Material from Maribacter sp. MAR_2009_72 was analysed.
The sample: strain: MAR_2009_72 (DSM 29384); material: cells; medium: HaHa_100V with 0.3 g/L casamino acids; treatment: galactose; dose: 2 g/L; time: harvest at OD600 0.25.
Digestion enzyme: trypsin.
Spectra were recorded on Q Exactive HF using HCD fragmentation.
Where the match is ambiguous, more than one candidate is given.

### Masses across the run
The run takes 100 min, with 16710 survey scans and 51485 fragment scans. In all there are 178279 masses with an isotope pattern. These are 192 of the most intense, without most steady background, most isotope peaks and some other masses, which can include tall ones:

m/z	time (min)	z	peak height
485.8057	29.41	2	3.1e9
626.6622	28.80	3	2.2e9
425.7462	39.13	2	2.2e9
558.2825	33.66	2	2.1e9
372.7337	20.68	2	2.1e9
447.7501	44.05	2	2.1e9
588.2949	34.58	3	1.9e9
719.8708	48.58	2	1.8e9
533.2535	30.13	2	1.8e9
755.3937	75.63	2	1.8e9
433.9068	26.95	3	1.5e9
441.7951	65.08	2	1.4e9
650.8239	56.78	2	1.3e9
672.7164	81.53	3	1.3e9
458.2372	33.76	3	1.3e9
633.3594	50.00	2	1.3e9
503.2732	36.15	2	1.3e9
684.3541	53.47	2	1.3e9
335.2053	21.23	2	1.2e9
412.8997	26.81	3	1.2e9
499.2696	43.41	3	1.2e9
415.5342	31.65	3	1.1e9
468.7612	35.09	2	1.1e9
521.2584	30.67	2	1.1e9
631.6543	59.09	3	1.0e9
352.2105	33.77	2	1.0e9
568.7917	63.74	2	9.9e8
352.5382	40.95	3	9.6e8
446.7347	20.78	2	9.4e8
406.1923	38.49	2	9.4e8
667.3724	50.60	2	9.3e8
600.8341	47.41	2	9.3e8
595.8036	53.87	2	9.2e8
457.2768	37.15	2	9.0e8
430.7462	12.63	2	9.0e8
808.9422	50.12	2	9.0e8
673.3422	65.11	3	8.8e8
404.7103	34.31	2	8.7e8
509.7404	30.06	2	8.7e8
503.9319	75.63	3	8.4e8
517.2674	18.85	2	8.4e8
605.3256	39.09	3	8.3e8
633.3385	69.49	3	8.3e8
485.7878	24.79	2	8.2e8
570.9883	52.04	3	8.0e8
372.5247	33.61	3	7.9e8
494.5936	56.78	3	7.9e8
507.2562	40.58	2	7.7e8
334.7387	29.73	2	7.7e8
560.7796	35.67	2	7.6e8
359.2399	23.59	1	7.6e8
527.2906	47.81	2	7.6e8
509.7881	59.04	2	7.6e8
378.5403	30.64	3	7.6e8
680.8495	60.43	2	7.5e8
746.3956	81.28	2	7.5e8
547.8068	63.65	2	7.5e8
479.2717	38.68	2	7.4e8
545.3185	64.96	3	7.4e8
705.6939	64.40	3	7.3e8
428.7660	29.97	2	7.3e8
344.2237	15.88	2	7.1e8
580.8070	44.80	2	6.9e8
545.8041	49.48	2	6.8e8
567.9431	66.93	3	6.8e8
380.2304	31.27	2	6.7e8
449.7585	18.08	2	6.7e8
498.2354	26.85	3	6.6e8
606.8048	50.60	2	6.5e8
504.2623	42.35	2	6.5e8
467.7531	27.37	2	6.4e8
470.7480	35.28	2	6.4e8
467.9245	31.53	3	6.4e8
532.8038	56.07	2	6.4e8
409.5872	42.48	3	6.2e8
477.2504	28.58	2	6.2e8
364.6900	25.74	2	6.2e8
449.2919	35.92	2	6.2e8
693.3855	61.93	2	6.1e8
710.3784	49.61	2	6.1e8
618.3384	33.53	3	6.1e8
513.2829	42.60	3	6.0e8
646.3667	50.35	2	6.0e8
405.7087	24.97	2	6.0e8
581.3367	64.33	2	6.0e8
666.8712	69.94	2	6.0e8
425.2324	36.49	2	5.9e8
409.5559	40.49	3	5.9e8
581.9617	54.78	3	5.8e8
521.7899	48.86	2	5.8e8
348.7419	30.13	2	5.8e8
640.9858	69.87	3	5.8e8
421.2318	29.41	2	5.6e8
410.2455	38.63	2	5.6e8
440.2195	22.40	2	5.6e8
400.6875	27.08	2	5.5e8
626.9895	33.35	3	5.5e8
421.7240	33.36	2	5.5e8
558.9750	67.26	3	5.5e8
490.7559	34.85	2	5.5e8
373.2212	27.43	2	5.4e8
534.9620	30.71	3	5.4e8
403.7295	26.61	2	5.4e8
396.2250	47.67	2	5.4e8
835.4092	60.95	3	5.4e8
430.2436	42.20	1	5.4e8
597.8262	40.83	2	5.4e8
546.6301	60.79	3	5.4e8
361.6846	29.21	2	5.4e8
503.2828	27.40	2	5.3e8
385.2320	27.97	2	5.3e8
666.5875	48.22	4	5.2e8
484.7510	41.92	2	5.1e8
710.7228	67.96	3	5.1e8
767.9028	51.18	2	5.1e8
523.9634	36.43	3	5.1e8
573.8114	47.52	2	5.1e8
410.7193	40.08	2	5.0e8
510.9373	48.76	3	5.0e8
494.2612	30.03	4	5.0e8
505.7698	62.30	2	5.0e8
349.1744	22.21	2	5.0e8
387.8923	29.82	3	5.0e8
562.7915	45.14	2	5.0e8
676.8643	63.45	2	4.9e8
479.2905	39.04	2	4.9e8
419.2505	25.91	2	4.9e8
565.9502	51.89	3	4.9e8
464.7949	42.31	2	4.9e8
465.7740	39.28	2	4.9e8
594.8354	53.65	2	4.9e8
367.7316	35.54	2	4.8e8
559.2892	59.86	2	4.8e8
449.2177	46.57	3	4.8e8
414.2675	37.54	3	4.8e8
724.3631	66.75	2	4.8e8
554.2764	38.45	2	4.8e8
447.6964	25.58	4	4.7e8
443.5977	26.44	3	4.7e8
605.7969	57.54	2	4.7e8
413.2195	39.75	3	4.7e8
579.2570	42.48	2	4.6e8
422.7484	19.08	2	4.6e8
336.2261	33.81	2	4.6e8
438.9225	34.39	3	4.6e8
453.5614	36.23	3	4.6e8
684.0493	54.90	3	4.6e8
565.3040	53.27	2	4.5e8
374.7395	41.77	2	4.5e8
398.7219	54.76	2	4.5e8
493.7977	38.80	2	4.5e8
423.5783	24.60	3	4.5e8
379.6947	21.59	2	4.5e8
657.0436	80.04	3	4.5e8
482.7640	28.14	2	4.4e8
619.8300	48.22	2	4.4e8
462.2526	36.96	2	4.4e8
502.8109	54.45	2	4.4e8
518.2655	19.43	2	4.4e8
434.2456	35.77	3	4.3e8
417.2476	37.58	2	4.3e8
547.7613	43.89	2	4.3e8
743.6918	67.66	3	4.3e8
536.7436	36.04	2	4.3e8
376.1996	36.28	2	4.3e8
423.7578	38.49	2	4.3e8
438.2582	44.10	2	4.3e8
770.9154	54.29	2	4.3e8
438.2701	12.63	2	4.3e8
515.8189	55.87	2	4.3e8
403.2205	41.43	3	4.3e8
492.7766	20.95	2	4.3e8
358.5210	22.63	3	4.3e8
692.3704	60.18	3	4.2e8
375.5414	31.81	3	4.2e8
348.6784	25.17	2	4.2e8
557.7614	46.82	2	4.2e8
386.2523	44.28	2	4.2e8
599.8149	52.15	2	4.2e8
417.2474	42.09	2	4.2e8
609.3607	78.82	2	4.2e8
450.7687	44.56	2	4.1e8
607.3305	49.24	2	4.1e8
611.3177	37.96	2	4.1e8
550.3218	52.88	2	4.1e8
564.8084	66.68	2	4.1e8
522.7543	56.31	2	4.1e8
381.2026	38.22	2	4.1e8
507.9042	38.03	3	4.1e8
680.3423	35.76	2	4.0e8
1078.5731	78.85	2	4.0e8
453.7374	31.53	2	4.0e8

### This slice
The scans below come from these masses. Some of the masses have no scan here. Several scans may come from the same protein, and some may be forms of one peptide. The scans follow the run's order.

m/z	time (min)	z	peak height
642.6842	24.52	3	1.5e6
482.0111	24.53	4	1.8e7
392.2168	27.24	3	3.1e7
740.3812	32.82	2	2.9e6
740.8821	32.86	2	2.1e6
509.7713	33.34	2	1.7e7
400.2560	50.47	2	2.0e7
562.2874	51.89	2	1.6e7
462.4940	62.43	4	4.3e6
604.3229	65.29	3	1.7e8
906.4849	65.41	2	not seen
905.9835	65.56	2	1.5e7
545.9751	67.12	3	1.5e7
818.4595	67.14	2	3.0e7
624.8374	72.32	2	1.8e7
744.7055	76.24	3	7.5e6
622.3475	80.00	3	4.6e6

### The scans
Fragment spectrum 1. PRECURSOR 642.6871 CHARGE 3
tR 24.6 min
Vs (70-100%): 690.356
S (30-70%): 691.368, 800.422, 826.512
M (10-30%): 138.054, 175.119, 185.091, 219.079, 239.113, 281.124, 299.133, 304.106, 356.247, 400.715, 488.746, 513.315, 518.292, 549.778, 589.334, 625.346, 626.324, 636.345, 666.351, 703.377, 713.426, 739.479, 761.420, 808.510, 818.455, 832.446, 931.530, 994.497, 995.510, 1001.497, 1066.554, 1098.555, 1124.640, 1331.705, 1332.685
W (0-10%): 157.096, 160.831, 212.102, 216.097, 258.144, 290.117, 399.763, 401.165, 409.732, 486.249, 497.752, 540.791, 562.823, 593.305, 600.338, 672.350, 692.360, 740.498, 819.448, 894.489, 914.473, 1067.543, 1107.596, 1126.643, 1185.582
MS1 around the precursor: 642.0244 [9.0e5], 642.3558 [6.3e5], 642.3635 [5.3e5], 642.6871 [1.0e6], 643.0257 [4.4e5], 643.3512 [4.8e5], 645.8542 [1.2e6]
Candidate sequences: {"HTNIKPSTDIKPTMVSR as its M+1 isotope": "90%"}
Fragment annotation: 690.36 (y6); 1331.71 (y12); 636.35 (precursor-H2O^3+); 666.35 (y12^2+); 239.11 (b2); 175.12 (y1); 488.75 (b9-H2O^2+); 994.50 (b9); 832.45 (b15^2+); 818.46 (y7); 931.53 (y8); 894.49 (y16^2+); 497.75 (b9^2+); 1107.60 (b10); 409.73 (y7^2+); 401.17 (PSTD internal); 593.31 (y5); 672.35 (y6-H2O)

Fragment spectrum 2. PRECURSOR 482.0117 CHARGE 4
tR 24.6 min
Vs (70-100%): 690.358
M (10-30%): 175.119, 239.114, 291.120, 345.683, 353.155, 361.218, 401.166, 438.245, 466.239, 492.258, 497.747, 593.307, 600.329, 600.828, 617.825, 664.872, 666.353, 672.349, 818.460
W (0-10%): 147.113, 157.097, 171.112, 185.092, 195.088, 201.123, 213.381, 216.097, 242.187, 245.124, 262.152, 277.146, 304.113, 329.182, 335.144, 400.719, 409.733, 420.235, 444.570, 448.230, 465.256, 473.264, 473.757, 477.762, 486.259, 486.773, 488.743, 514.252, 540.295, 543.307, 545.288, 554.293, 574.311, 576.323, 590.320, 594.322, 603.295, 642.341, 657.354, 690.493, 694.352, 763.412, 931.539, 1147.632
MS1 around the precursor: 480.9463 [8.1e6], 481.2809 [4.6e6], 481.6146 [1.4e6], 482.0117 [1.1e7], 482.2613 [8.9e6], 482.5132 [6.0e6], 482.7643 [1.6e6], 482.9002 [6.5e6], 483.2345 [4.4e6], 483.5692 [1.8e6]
Candidate sequences: {"HTNIKPSTDIKPTMVSR": "99%"}
Fragment annotation: 690.36 (y6); 401.17 (PSTD internal); 666.35 (y12^2+); 593.31 (y5); 466.24 (b4); 239.11 (b2); 345.68 (y6^2+); 492.26 (y4); 438.25 (a4); 353.16 (b3); 175.12 (y1); 497.75 (b9^2+); 672.35 (y6-H2O); 818.46 (y7); 361.22 (y3); 617.83 (y11^2+); 488.74 (b9-H2O^2+); 448.23 (b4-H2O); 216.10 (TN internal); 242.19 (IK internal); 642.34 (PSTDIK internal); 304.11 (STD internal); 514.25 (PSTDI internal); 185.09 (PS internal); 335.14 (b3-H2O); 576.32 (b5-H2O); 157.10 (PS-CO internal); 574.31 (y10^2+); 262.15 (y2); 931.54 (y8); 409.73 (y7^2+); 329.18 (TNI internal); 444.57 (y12^3+); 245.12 (y2-NH3); 545.29 (b10-H2O^2+); 554.29 (b10^2+); 657.35 (y12-H2O^2+)

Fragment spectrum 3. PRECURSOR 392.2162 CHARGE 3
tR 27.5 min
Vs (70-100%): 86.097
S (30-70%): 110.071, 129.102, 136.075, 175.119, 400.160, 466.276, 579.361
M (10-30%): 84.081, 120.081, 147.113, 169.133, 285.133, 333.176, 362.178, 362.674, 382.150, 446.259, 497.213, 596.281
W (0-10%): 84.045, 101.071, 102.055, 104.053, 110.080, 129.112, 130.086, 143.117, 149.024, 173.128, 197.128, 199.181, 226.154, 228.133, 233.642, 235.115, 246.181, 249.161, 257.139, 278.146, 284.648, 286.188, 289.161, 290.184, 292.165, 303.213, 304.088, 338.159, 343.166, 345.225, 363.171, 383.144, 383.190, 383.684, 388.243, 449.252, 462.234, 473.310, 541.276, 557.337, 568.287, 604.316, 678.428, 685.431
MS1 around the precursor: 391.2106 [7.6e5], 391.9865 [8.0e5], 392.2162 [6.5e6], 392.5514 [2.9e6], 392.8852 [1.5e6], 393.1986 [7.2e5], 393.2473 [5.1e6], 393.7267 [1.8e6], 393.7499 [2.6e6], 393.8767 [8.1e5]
Candidate sequences: {"HFDPVIYKR": "99%"}
Protein: GTP cyclohydrolase (SAMN05192545_1863, A0ABY0UHG5, Maribacter dokdonensis)
Fragment annotation: 86.10 (immonium L/I); 466.28 (y3); 579.36 (y4); 110.07 (immonium H); 400.16 (b3); 175.12 (y1); 136.08 (immonium Y); 382.15 (b3-H2O); 497.21 (b4); 120.08 (immonium F); 84.08 (immonium K-NH3); 596.28 (b5); 285.13 (b2); 169.13 (PV-CO internal); 388.24 (y6^2+); 303.21 (y2); 290.18 (y4^2+); 197.13 (PV internal); 678.43 (y5); 286.19 (y2-NH3); 568.29 (a5); 233.64 (y3^2+); 257.14 (a2); 129.11 (immonium R); 449.25 (y3-NH3); 292.17 (YK internal)

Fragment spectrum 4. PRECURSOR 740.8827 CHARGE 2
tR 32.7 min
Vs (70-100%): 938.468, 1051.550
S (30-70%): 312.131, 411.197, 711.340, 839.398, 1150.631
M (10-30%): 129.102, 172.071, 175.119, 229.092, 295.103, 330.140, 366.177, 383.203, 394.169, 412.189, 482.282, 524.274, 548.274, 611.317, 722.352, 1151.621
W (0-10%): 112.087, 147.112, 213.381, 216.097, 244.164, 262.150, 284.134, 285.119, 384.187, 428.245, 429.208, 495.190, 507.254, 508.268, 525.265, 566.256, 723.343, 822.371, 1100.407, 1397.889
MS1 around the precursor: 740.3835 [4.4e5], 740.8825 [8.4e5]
Candidate sequences: {"NGGTVIVQYNTASR as its M+1 isotope": "99%"}
Protein: GlcNAc-PI de-N-acetylase (SAMN05192545_1614, A0ABY0UEM6, Maribacter dokdonensis)
Fragment annotation: 938.47 (y8); 1051.55 (y9); 839.40 (y7); 711.34 (y6); 312.13 (b4-H2O); 411.20 (b5-H2O); 330.14 (b4); 175.12 (y1); 548.27 (y5); 172.07 (b2); 229.09 (b3); 429.21 (b5); 525.27 (b6-NH3); 822.37 (y7-NH3); 216.10 (NT internal); 262.15 (y2); 112.09 (immonium R-NH3)

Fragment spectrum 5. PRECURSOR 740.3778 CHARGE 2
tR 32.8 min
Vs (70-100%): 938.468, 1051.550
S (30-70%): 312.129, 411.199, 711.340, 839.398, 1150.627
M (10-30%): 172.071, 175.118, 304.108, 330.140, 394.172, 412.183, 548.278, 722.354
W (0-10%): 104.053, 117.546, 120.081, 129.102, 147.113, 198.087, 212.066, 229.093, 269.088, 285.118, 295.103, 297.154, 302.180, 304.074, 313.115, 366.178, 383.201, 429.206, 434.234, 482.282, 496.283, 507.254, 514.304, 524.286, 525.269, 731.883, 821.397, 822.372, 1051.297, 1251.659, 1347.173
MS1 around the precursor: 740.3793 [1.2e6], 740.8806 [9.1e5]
Candidate sequences: {"NGGTVIVQYNTASR": "99%"}
Protein: GlcNAc-PI de-N-acetylase (SAMN05192545_1614, A0ABY0UEM6, Maribacter dokdonensis)
Fragment annotation: 938.47 (y8); 1051.55 (y9); 839.40 (y7); 312.13 (b4-H2O); 1150.63 (y10); 411.20 (b5-H2O); 711.34 (y6); 330.14 (b4); 172.07 (b2); 175.12 (y1); 548.28 (y5); 412.18 (b5-NH3); 524.29 (b6-H2O); 429.21 (b5); 229.09 (b3); 434.23 (y4); 212.07 (b3-NH3); 313.12 (b4-NH3); 822.37 (y7-NH3); 1251.66 (y11); 525.27 (b6-NH3)

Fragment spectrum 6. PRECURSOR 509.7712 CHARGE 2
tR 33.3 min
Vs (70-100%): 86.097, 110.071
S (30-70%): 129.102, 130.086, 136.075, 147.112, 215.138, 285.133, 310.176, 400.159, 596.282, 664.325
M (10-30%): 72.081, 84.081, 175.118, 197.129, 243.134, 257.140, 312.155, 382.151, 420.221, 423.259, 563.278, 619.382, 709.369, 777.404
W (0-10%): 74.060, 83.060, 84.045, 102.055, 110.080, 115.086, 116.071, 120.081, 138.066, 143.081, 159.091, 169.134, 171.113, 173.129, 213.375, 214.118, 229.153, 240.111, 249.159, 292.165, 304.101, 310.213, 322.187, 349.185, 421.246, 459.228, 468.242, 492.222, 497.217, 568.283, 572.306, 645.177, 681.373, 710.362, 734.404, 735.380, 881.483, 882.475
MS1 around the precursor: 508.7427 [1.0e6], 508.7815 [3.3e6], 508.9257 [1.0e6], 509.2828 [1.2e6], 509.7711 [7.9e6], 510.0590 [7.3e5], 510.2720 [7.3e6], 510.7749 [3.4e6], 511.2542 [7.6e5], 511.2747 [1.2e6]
Against scan 3, this peptide measures about 156.10 Da lighter. Recurring here: scan 3's b2, b3, b4 and b5. Shifted by that mass: scan 3's y2 to 147.11 (y1 here), y3 to 310.18 (y2 here), y4 to 423.26 (y3 here).
Candidate sequences: {"HFDPVIYK": "99%"}
Protein: GTP cyclohydrolase (SAMN05192545_1863, A0ABY0UHG5, Maribacter dokdonensis)
Fragment annotation: 110.07 (immonium H); 86.10 (immonium L/I); 136.08 (immonium Y); 129.10 (y1-H2O); 310.18 (y2); 147.11 (y1); 596.28 (b5); 285.13 (b2); 400.16 (b3); 130.09 (y1-NH3); 84.08 (immonium K-NH3); 257.14 (a2); 619.38 (y5); 382.15 (b3-H2O); 709.37 (b6); 72.08 (immonium V); 197.13 (PV internal); 312.16 (DPV internal); 423.26 (y3); 292.17 (y2-H2O); 120.08 (immonium F); 497.22 (b4); 681.37 (a6); 310.21 (PVI internal); 734.40 (y6); 169.13 (PV-CO internal); 881.48 (y7)

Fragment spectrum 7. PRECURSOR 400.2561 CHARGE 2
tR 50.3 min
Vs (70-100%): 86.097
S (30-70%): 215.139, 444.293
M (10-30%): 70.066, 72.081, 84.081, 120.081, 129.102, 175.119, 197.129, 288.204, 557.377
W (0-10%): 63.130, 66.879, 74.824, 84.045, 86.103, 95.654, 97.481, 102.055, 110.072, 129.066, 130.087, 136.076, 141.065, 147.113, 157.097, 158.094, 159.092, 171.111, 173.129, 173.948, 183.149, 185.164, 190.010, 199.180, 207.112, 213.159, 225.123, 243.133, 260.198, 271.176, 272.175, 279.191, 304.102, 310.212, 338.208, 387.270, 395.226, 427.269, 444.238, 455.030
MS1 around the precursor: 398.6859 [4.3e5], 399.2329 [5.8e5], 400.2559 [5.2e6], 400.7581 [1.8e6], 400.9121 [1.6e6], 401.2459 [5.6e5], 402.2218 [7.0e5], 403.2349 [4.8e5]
Candidate sequences: {"ELLGVLR": "99%"}
Protein: GlcNAc-PI de-N-acetylase (SAMN05192545_1614, A0ABY0UEM6, Maribacter dokdonensis)
Fragment annotation: 86.10 (immonium L/I); 444.29 (y4); 215.14 (a2); 557.38 (y5); 129.10 (GV-CO internal); 72.08 (immonium V); 288.20 (y2); 175.12 (y1); 387.27 (y3); 338.21 (b3-H2O); 243.13 (b2); 102.06 (a1); 225.12 (b2-H2O); 271.18 (y2-NH3); 185.16 (VL-CO internal); 84.05 (immonium E-H2O); 279.19 (y5^2+); 395.23 (b4-H2O); 157.10 (GV internal); 213.16 (VL internal); 158.09 (y1-NH3); 171.11 (LG internal); 427.27 (y4-NH3)

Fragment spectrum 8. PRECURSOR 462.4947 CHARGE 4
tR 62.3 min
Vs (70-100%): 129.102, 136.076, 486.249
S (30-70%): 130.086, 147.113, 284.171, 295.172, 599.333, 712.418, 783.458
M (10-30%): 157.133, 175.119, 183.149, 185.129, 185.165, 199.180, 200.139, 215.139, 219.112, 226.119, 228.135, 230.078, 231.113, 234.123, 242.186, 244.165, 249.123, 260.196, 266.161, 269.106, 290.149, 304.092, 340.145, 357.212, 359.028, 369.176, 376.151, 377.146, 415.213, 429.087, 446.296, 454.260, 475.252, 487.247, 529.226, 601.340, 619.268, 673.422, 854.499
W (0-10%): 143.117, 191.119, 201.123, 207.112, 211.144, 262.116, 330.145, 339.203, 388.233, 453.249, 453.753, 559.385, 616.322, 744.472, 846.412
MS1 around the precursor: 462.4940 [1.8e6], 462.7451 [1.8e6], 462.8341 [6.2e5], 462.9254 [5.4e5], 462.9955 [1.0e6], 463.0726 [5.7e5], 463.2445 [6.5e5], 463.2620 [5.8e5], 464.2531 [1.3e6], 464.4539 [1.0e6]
Candidate sequences: {"LKDPYDNFAALIAMHK": "99%"}
Fragment annotation: 129.10 (y1-H2O); 136.08 (immonium Y); 486.25 (y4); 599.33 (y5); 284.17 (y2); 783.46 (y7); 147.11 (y1); 712.42 (y6); 130.09 (y1-NH3); 415.21 (y3); 854.50 (y8); 230.08 (DN internal); 357.21 (b3); 157.13 (AL-CO internal); 266.16 (y2-H2O); 269.11 (MH internal); 242.19 (b2); 376.15 (DPY internal); 290.15 (FAA internal); 340.15 (AMH internal); 219.11 (FA internal); 377.15 (DNF internal); 185.13 (AL internal); 454.26 (b4); 616.32 (precursor^3+); 191.12 (FA-CO internal); 339.20 (b3-H2O)
Likely co-fragmented peptide: INADDIANISVLK/3 at m/z 462.59, with 228.14 (b2); 260.20 (y2); 446.30 (y4); 529.23 (b5); 559.39 (y5); 673.42 (y6)

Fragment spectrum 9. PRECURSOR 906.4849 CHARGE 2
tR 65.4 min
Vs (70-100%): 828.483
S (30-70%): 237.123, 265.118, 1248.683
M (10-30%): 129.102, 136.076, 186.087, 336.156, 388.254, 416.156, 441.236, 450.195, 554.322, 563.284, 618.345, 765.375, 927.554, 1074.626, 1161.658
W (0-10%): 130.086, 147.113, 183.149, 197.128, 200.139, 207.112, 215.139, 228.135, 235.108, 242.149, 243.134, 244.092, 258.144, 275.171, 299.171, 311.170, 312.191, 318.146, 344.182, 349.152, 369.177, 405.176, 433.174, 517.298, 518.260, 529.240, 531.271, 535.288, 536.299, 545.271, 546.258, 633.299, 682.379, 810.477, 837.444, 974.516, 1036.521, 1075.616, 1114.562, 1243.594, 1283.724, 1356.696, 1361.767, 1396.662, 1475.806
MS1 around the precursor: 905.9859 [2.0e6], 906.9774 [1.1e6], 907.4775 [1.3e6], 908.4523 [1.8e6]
Candidate sequences: {"TYANLSSFVPITEIQK as its M+1 isotope": "99%"}
Protein: GTP cyclohydrolase (SAMN05192545_1863, A0ABY0UHG5, Maribacter dokdonensis)
Fragment annotation: 828.48 (y7); 237.12 (a2); 1248.68 (y11); 265.12 (b2); 1161.66 (y10); 927.55 (y8); 618.35 (y5); 136.08 (immonium Y); 563.28 (b5); 1074.63 (y9); 441.24 (PITE internal); 554.32 (PITEI internal); 186.09 (AN internal); 336.16 (b3); 450.20 (b4); 129.10 (y1-H2O); 388.25 (y3); 228.14 (NL internal); 682.38 (PITEIQ internal); 517.30 (y4); 349.15 (YAN internal); 200.14 (NL-CO internal); 546.26 (b5-NH3); 215.14 (IT internal); 147.11 (y1); 299.17 (ANL internal); 275.17 (y2); 258.14 (y2-NH3); 545.27 (b5-H2O); 1361.77 (y12); 207.11 (YA-CO internal); 130.09 (y1-NH3); 1475.81 (y13); 312.19 (PIT internal); 535.29 (a5); 243.13 (EI internal); 235.11 (YA internal); 344.18 (ITE internal); 810.48 (y7-H2O); 197.13 (VP internal); 242.15 (IQ internal); 433.17 (b4-NH3); 318.15 (b3-H2O)

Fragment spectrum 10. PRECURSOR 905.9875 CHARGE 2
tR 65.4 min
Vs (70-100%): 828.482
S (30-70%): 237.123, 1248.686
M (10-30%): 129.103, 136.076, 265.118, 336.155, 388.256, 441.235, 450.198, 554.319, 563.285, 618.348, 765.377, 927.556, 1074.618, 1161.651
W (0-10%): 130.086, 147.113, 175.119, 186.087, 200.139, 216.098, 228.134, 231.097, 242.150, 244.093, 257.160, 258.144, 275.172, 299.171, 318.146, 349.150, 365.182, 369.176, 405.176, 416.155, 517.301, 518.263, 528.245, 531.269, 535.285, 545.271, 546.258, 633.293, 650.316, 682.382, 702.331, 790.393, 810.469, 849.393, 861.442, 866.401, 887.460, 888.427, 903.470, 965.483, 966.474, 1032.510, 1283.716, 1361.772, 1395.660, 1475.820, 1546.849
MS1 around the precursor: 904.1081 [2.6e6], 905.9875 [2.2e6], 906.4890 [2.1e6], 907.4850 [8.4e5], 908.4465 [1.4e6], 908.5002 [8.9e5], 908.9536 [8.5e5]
Candidate sequences: {"TYANLSSFVPITEIQK": "99%"}
Protein: GTP cyclohydrolase (SAMN05192545_1863, A0ABY0UHG5, Maribacter dokdonensis)
Fragment annotation: 828.48 (y7); 1248.69 (y11); 237.12 (a2); 265.12 (b2); 1161.65 (y10); 927.56 (y8); 618.35 (y5); 136.08 (immonium Y); 1074.62 (y9); 450.20 (b4); 441.24 (PITE internal); 563.29 (b5); 336.16 (b3); 554.32 (PITEI internal); 129.10 (y1-H2O); 388.26 (y3); 186.09 (AN internal); 1361.77 (y12); 517.30 (y4); 546.26 (b5-NH3); 228.13 (NL internal); 682.38 (PITEIQ internal); 130.09 (y1-NH3); 200.14 (NL-CO internal); 349.15 (YAN internal); 299.17 (ANL internal); 147.11 (y1); 275.17 (y2); 258.14 (y2-NH3); 633.29 (b6-NH3); 242.15 (IQ internal); 535.29 (a5); 1475.82 (y13); 965.48 (b9-H2O); 1546.85 (y14); 318.15 (b3-H2O); 545.27 (b5-H2O); 810.47 (y7-H2O); 866.40 (b8-H2O); 257.16 (y2-H2O); 231.10 (TE internal); 650.32 (b6)

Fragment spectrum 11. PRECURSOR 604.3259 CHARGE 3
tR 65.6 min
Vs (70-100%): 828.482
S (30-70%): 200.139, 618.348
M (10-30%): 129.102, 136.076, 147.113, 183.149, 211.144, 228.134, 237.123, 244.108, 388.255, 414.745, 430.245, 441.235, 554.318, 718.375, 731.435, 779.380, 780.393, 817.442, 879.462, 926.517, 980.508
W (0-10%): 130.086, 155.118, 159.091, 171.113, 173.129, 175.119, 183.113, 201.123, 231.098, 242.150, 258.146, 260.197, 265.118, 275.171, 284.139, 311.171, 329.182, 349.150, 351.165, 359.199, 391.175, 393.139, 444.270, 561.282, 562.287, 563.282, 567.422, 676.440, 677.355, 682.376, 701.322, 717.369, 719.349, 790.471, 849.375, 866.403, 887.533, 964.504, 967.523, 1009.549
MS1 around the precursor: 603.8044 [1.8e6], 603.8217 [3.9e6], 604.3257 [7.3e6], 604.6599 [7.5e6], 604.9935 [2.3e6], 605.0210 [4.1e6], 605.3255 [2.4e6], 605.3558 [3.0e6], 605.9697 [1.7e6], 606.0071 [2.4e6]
The same neutral mass as scan 10, at another charge and at about the same time. Recurring here: scan 10's b2, b5, y1, y2, y3, y5 and y7.
Candidate sequences: {"TYANLSSFVPITEIQK": "99%"}
Protein: GTP cyclohydrolase (SAMN05192545_1863, A0ABY0UHG5, Maribacter dokdonensis)
Fragment annotation: 828.48 (y7); 618.35 (y5); 414.75 (y7^2+); 136.08 (immonium Y); 441.24 (PITE internal); 129.10 (y1-H2O); 237.12 (a2); 147.11 (y1); 554.32 (PITEI internal); 388.26 (y3); 731.44 (y6); 265.12 (b2); 563.28 (b5); 275.17 (y2); 130.09 (y1-NH3); 866.40 (b8-H2O); 258.15 (y2-NH3); 349.15 (YAN internal); 682.38 (PITEIQ internal)

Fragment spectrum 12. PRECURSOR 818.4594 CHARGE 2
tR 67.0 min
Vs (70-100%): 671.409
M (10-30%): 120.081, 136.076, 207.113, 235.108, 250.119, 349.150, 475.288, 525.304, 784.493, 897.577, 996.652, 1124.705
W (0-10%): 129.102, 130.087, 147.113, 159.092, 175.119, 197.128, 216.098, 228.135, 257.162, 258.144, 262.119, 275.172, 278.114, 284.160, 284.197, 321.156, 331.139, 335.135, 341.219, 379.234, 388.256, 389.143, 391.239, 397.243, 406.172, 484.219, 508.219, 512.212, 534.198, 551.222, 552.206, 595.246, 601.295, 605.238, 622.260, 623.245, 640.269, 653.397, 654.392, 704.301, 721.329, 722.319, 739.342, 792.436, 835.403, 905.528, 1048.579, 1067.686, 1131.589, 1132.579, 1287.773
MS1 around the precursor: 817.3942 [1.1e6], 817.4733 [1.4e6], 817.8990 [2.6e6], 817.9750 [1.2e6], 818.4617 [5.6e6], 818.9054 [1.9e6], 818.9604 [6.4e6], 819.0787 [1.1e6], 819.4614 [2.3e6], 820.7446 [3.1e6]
Candidate sequences: {"SFNYGAVLIPVSLQK": "99%"}
Fragment annotation: 671.41 (y6); 897.58 (y8); 207.11 (a2); 784.49 (y7); 1124.71 (y11); 996.65 (y9); 475.29 (y4); 349.15 (b3); 235.11 (b2); 250.12 (NY-CO internal); 525.30 (PVSLQ internal); 120.08 (immonium F); 136.08 (immonium Y); 129.10 (y1-H2O); 278.11 (NY internal); 1067.69 (y10); 275.17 (y2); 341.22 (GAVL internal); 623.25 (b6-NH3); 622.26 (b6-H2O); 258.14 (y2-NH3); 335.14 (NYG internal); 722.32 (b7-NH3); 147.11 (y1); 284.16 (PVS internal); 406.17 (NYGA internal); 262.12 (FN internal); 512.21 (b4); 640.27 (b6); 551.22 (b5-H2O); 284.20 (AVL internal); 388.26 (y3); 1287.77 (y12); 835.40 (b8-NH3); 653.40 (y6-H2O); 197.13 (PV internal); 397.24 (IPVS internal); 257.16 (y2-H2O); 228.14 (GAV internal); 739.34 (b7); 484.22 (a4); 721.33 (b7-H2O); 331.14 (b3-H2O); 552.21 (b5-NH3); 321.16 (a3); 130.09 (y1-NH3)

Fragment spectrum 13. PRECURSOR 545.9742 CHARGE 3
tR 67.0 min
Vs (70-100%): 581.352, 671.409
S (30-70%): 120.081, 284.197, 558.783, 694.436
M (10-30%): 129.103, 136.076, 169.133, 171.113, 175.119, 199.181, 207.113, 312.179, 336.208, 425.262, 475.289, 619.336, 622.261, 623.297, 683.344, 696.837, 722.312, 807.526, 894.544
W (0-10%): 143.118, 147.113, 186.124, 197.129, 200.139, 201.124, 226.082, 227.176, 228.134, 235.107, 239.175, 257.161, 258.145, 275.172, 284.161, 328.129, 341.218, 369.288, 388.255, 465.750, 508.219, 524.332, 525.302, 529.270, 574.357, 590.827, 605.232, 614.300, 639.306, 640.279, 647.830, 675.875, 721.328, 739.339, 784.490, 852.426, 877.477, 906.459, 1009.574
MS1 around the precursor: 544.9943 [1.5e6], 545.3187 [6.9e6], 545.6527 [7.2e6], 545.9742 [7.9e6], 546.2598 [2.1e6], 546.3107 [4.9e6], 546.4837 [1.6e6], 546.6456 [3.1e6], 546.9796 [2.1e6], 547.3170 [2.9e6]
The same neutral mass as scan 12, in a different charge state and at about the same time. Recurring here: that scan's b6, b7, y1, y2, y3, y4, y6 and y7.
Candidate sequences: {"SFNYGAVLIPVSLQK": "99%"}
Fragment annotation: 671.41 (y6); 120.08 (immonium F); 336.21 (y6^2+); 475.29 (y4); 207.11 (a2); 129.10 (y1-H2O); 722.31 (b7-NH3); 622.26 (b6-H2O); 136.08 (immonium Y); 275.17 (y2); 574.36 (y5); 739.34 (b7); 284.16 (PVS internal); 147.11 (y1); 784.49 (y7); 258.15 (y2-NH3); 640.28 (b6); 228.13 (GAV internal); 852.43 (b8); 721.33 (b7-H2O); 525.30 (PVSLQ internal); 388.26 (y3); 341.22 (GAVL internal); 235.11 (b2); 257.16 (y2-H2O)
Likely co-fragmented peptide: LGILGGGGDSLIGVLHR/3 at m/z 545.32, with 171.11 (b2); 175.12 (y1); 284.20 (b3); 312.18 (y2); 425.26 (y3); 524.33 (y4); 581.35 (y5); 694.44 (y6); 1009.57 (y9)

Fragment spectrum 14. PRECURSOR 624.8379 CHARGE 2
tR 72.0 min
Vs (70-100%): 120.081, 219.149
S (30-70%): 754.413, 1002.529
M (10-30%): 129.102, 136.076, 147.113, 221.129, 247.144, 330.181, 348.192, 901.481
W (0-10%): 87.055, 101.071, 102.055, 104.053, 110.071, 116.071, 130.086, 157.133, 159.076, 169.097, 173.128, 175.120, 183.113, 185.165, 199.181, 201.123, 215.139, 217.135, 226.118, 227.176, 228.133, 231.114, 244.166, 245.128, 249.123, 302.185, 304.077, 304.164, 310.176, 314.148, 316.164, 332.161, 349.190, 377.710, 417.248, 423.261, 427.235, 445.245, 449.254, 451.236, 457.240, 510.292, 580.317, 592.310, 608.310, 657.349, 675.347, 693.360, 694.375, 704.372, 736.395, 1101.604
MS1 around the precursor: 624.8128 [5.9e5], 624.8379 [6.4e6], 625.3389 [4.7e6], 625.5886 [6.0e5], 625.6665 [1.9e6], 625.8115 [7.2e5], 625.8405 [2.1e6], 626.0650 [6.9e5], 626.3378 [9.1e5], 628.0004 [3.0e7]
Candidate sequences: {"FVTFPFSLYK": "99%"}
Protein: GTP cyclohydrolase (SAMN05192545_1863, A0ABY0UHG5, Maribacter dokdonensis)
Fragment annotation: 120.08 (immonium F); 219.15 (a2); 754.41 (y6); 1002.53 (y8); 247.14 (b2); 221.13 (TF-CO internal); 136.08 (immonium Y); 330.18 (b3-H2O); 129.10 (y1-H2O); 901.48 (y7); 348.19 (b3); 147.11 (y1); 310.18 (y2); 510.29 (y4); 332.16 (PFS internal); 377.71 (y6^2+); 201.12 (VT internal); 217.14 (FP-CO internal); 445.25 (VTFP internal); 245.13 (FP internal); 423.26 (y3); 249.12 (TF internal); 314.15 (PFS-H2O internal); 130.09 (y1-NH3); 608.31 (PFSLY internal); 173.13 (VT-CO internal); 183.11 (VT-H2O internal); 231.11 (TF-H2O internal); 592.31 (b5); 1101.60 (y9)

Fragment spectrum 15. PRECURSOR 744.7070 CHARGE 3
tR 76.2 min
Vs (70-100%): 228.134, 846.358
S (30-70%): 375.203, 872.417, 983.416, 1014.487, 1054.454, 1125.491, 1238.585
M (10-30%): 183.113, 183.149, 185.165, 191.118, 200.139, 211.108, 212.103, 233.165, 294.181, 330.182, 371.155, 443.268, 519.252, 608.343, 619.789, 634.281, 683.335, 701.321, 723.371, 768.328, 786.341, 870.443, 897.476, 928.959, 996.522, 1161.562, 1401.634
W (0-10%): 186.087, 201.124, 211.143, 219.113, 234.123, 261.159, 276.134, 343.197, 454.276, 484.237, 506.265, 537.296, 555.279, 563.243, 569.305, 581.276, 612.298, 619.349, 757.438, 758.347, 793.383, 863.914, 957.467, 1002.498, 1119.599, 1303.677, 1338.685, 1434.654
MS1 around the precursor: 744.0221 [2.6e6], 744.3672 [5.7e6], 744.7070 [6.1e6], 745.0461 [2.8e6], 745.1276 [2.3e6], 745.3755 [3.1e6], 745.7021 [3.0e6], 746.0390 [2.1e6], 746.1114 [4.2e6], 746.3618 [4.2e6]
Candidate sequences: {"LNFLGTALYIAAHPDDENTR as its M+1 isotope": "99%"}
Protein: a variant or close relative of GlcNAc-PI de-N-acetylase (SAMN05192545_1614, A0ABY0UEM6, Maribacter dokdonensis)
Fragment annotation: 228.13 (b2); 846.36 (y7); 375.20 (b3); 1125.49 (y10); 983.42 (y8); 872.42 (y16^2+); 1054.45 (y9); 1238.59 (y11); 1401.63 (y12); 519.25 (y4); 211.11 (b2-NH3); 233.17 (FL-CO internal); 928.96 (y17^2+); 634.28 (y5); 619.79 (y11^2+); 200.14 (a2); 701.32 (y12^2+); 793.38 (y14^2+); 343.20 (LGTA internal); 1002.50 (y18^2+); 261.16 (FL internal)

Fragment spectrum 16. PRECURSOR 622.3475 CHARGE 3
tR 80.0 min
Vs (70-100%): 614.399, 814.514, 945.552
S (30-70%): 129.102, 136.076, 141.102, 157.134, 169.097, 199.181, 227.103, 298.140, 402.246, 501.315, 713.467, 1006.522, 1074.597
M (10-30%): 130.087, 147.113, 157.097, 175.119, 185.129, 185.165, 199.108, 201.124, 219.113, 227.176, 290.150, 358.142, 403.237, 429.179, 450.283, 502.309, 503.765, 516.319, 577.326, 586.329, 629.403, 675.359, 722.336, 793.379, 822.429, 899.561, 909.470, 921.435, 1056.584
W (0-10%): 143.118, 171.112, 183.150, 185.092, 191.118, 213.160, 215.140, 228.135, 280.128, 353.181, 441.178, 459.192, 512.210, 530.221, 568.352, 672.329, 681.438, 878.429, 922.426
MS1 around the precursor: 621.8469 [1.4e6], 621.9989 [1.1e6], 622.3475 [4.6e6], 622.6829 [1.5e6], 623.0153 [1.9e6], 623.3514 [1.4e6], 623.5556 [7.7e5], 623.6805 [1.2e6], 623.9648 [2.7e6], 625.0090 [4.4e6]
Candidate sequences: {"LIAFAIVMPSFSEALQK": "90%"}
Protein: GTP cyclohydrolase (SAMN05192545_1863, A0ABY0UHG5, Maribacter dokdonensis)
Fragment annotation: 1006.52 (y9); 129.10 (y1-H2O); 199.18 (a2); 822.43 (y7); 516.32 (b5); 909.47 (y8); 147.11 (y1); 503.77 (y9^2+); 227.18 (b2); 629.40 (b6); 130.09 (y1-NH3)

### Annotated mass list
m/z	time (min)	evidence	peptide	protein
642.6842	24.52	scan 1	HTNIKPSTDIKPTMVSR as its M+1 isotope	-
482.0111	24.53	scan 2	HTNIKPSTDIKPTMVSR	-
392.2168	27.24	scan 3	HFDPVIYKR	GTP cyclohydrolase (A0ABY0UHG5)
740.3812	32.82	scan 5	NGGTVIVQYNTASR	GlcNAc-PI de-N-acetylase (A0ABY0UEM6)
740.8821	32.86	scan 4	NGGTVIVQYNTASR as its M+1 isotope	GlcNAc-PI de-N-acetylase (A0ABY0UEM6)
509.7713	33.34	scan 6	HFDPVIYK	GTP cyclohydrolase (A0ABY0UHG5)
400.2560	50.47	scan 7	ELLGVLR	GlcNAc-PI de-N-acetylase (A0ABY0UEM6)
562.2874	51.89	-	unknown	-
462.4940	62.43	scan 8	LKDPYDNFAALIAMHK	-
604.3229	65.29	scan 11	TYANLSSFVPITEIQK	GTP cyclohydrolase (A0ABY0UHG5)
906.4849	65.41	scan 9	TYANLSSFVPITEIQK as its M+1 isotope	GTP cyclohydrolase (A0ABY0UHG5)
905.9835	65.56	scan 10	TYANLSSFVPITEIQK	GTP cyclohydrolase (A0ABY0UHG5)
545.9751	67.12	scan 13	SFNYGAVLIPVSLQK	-
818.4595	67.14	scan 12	SFNYGAVLIPVSLQK	-
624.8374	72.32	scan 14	FVTFPFSLYK	GTP cyclohydrolase (A0ABY0UHG5)
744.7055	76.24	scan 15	LNFLGTALYIAAHPDDENTR as its M+1 isotope	a variant or close relative of GlcNAc-PI de-N-acetylase (A0ABY0UEM6)
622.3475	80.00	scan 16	LIAFAIVMPSFSEALQK	GTP cyclohydrolase (A0ABY0UHG5)

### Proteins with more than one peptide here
- Scans 3, 6, 9, 10, 11, 14 and 16: 5 peptides of GTP cyclohydrolase (SAMN05192545_1863, A0ABY0UHG5, Maribacter dokdonensis). These scans cover residues 16-25, 222-237, 263-279 and 356-364 of its 373 residues.
- Scans 4, 5, 7 and 15: 3 peptides of GlcNAc-PI de-N-acetylase (SAMN05192545_1614, A0ABY0UEM6, Maribacter dokdonensis) or of its close relatives.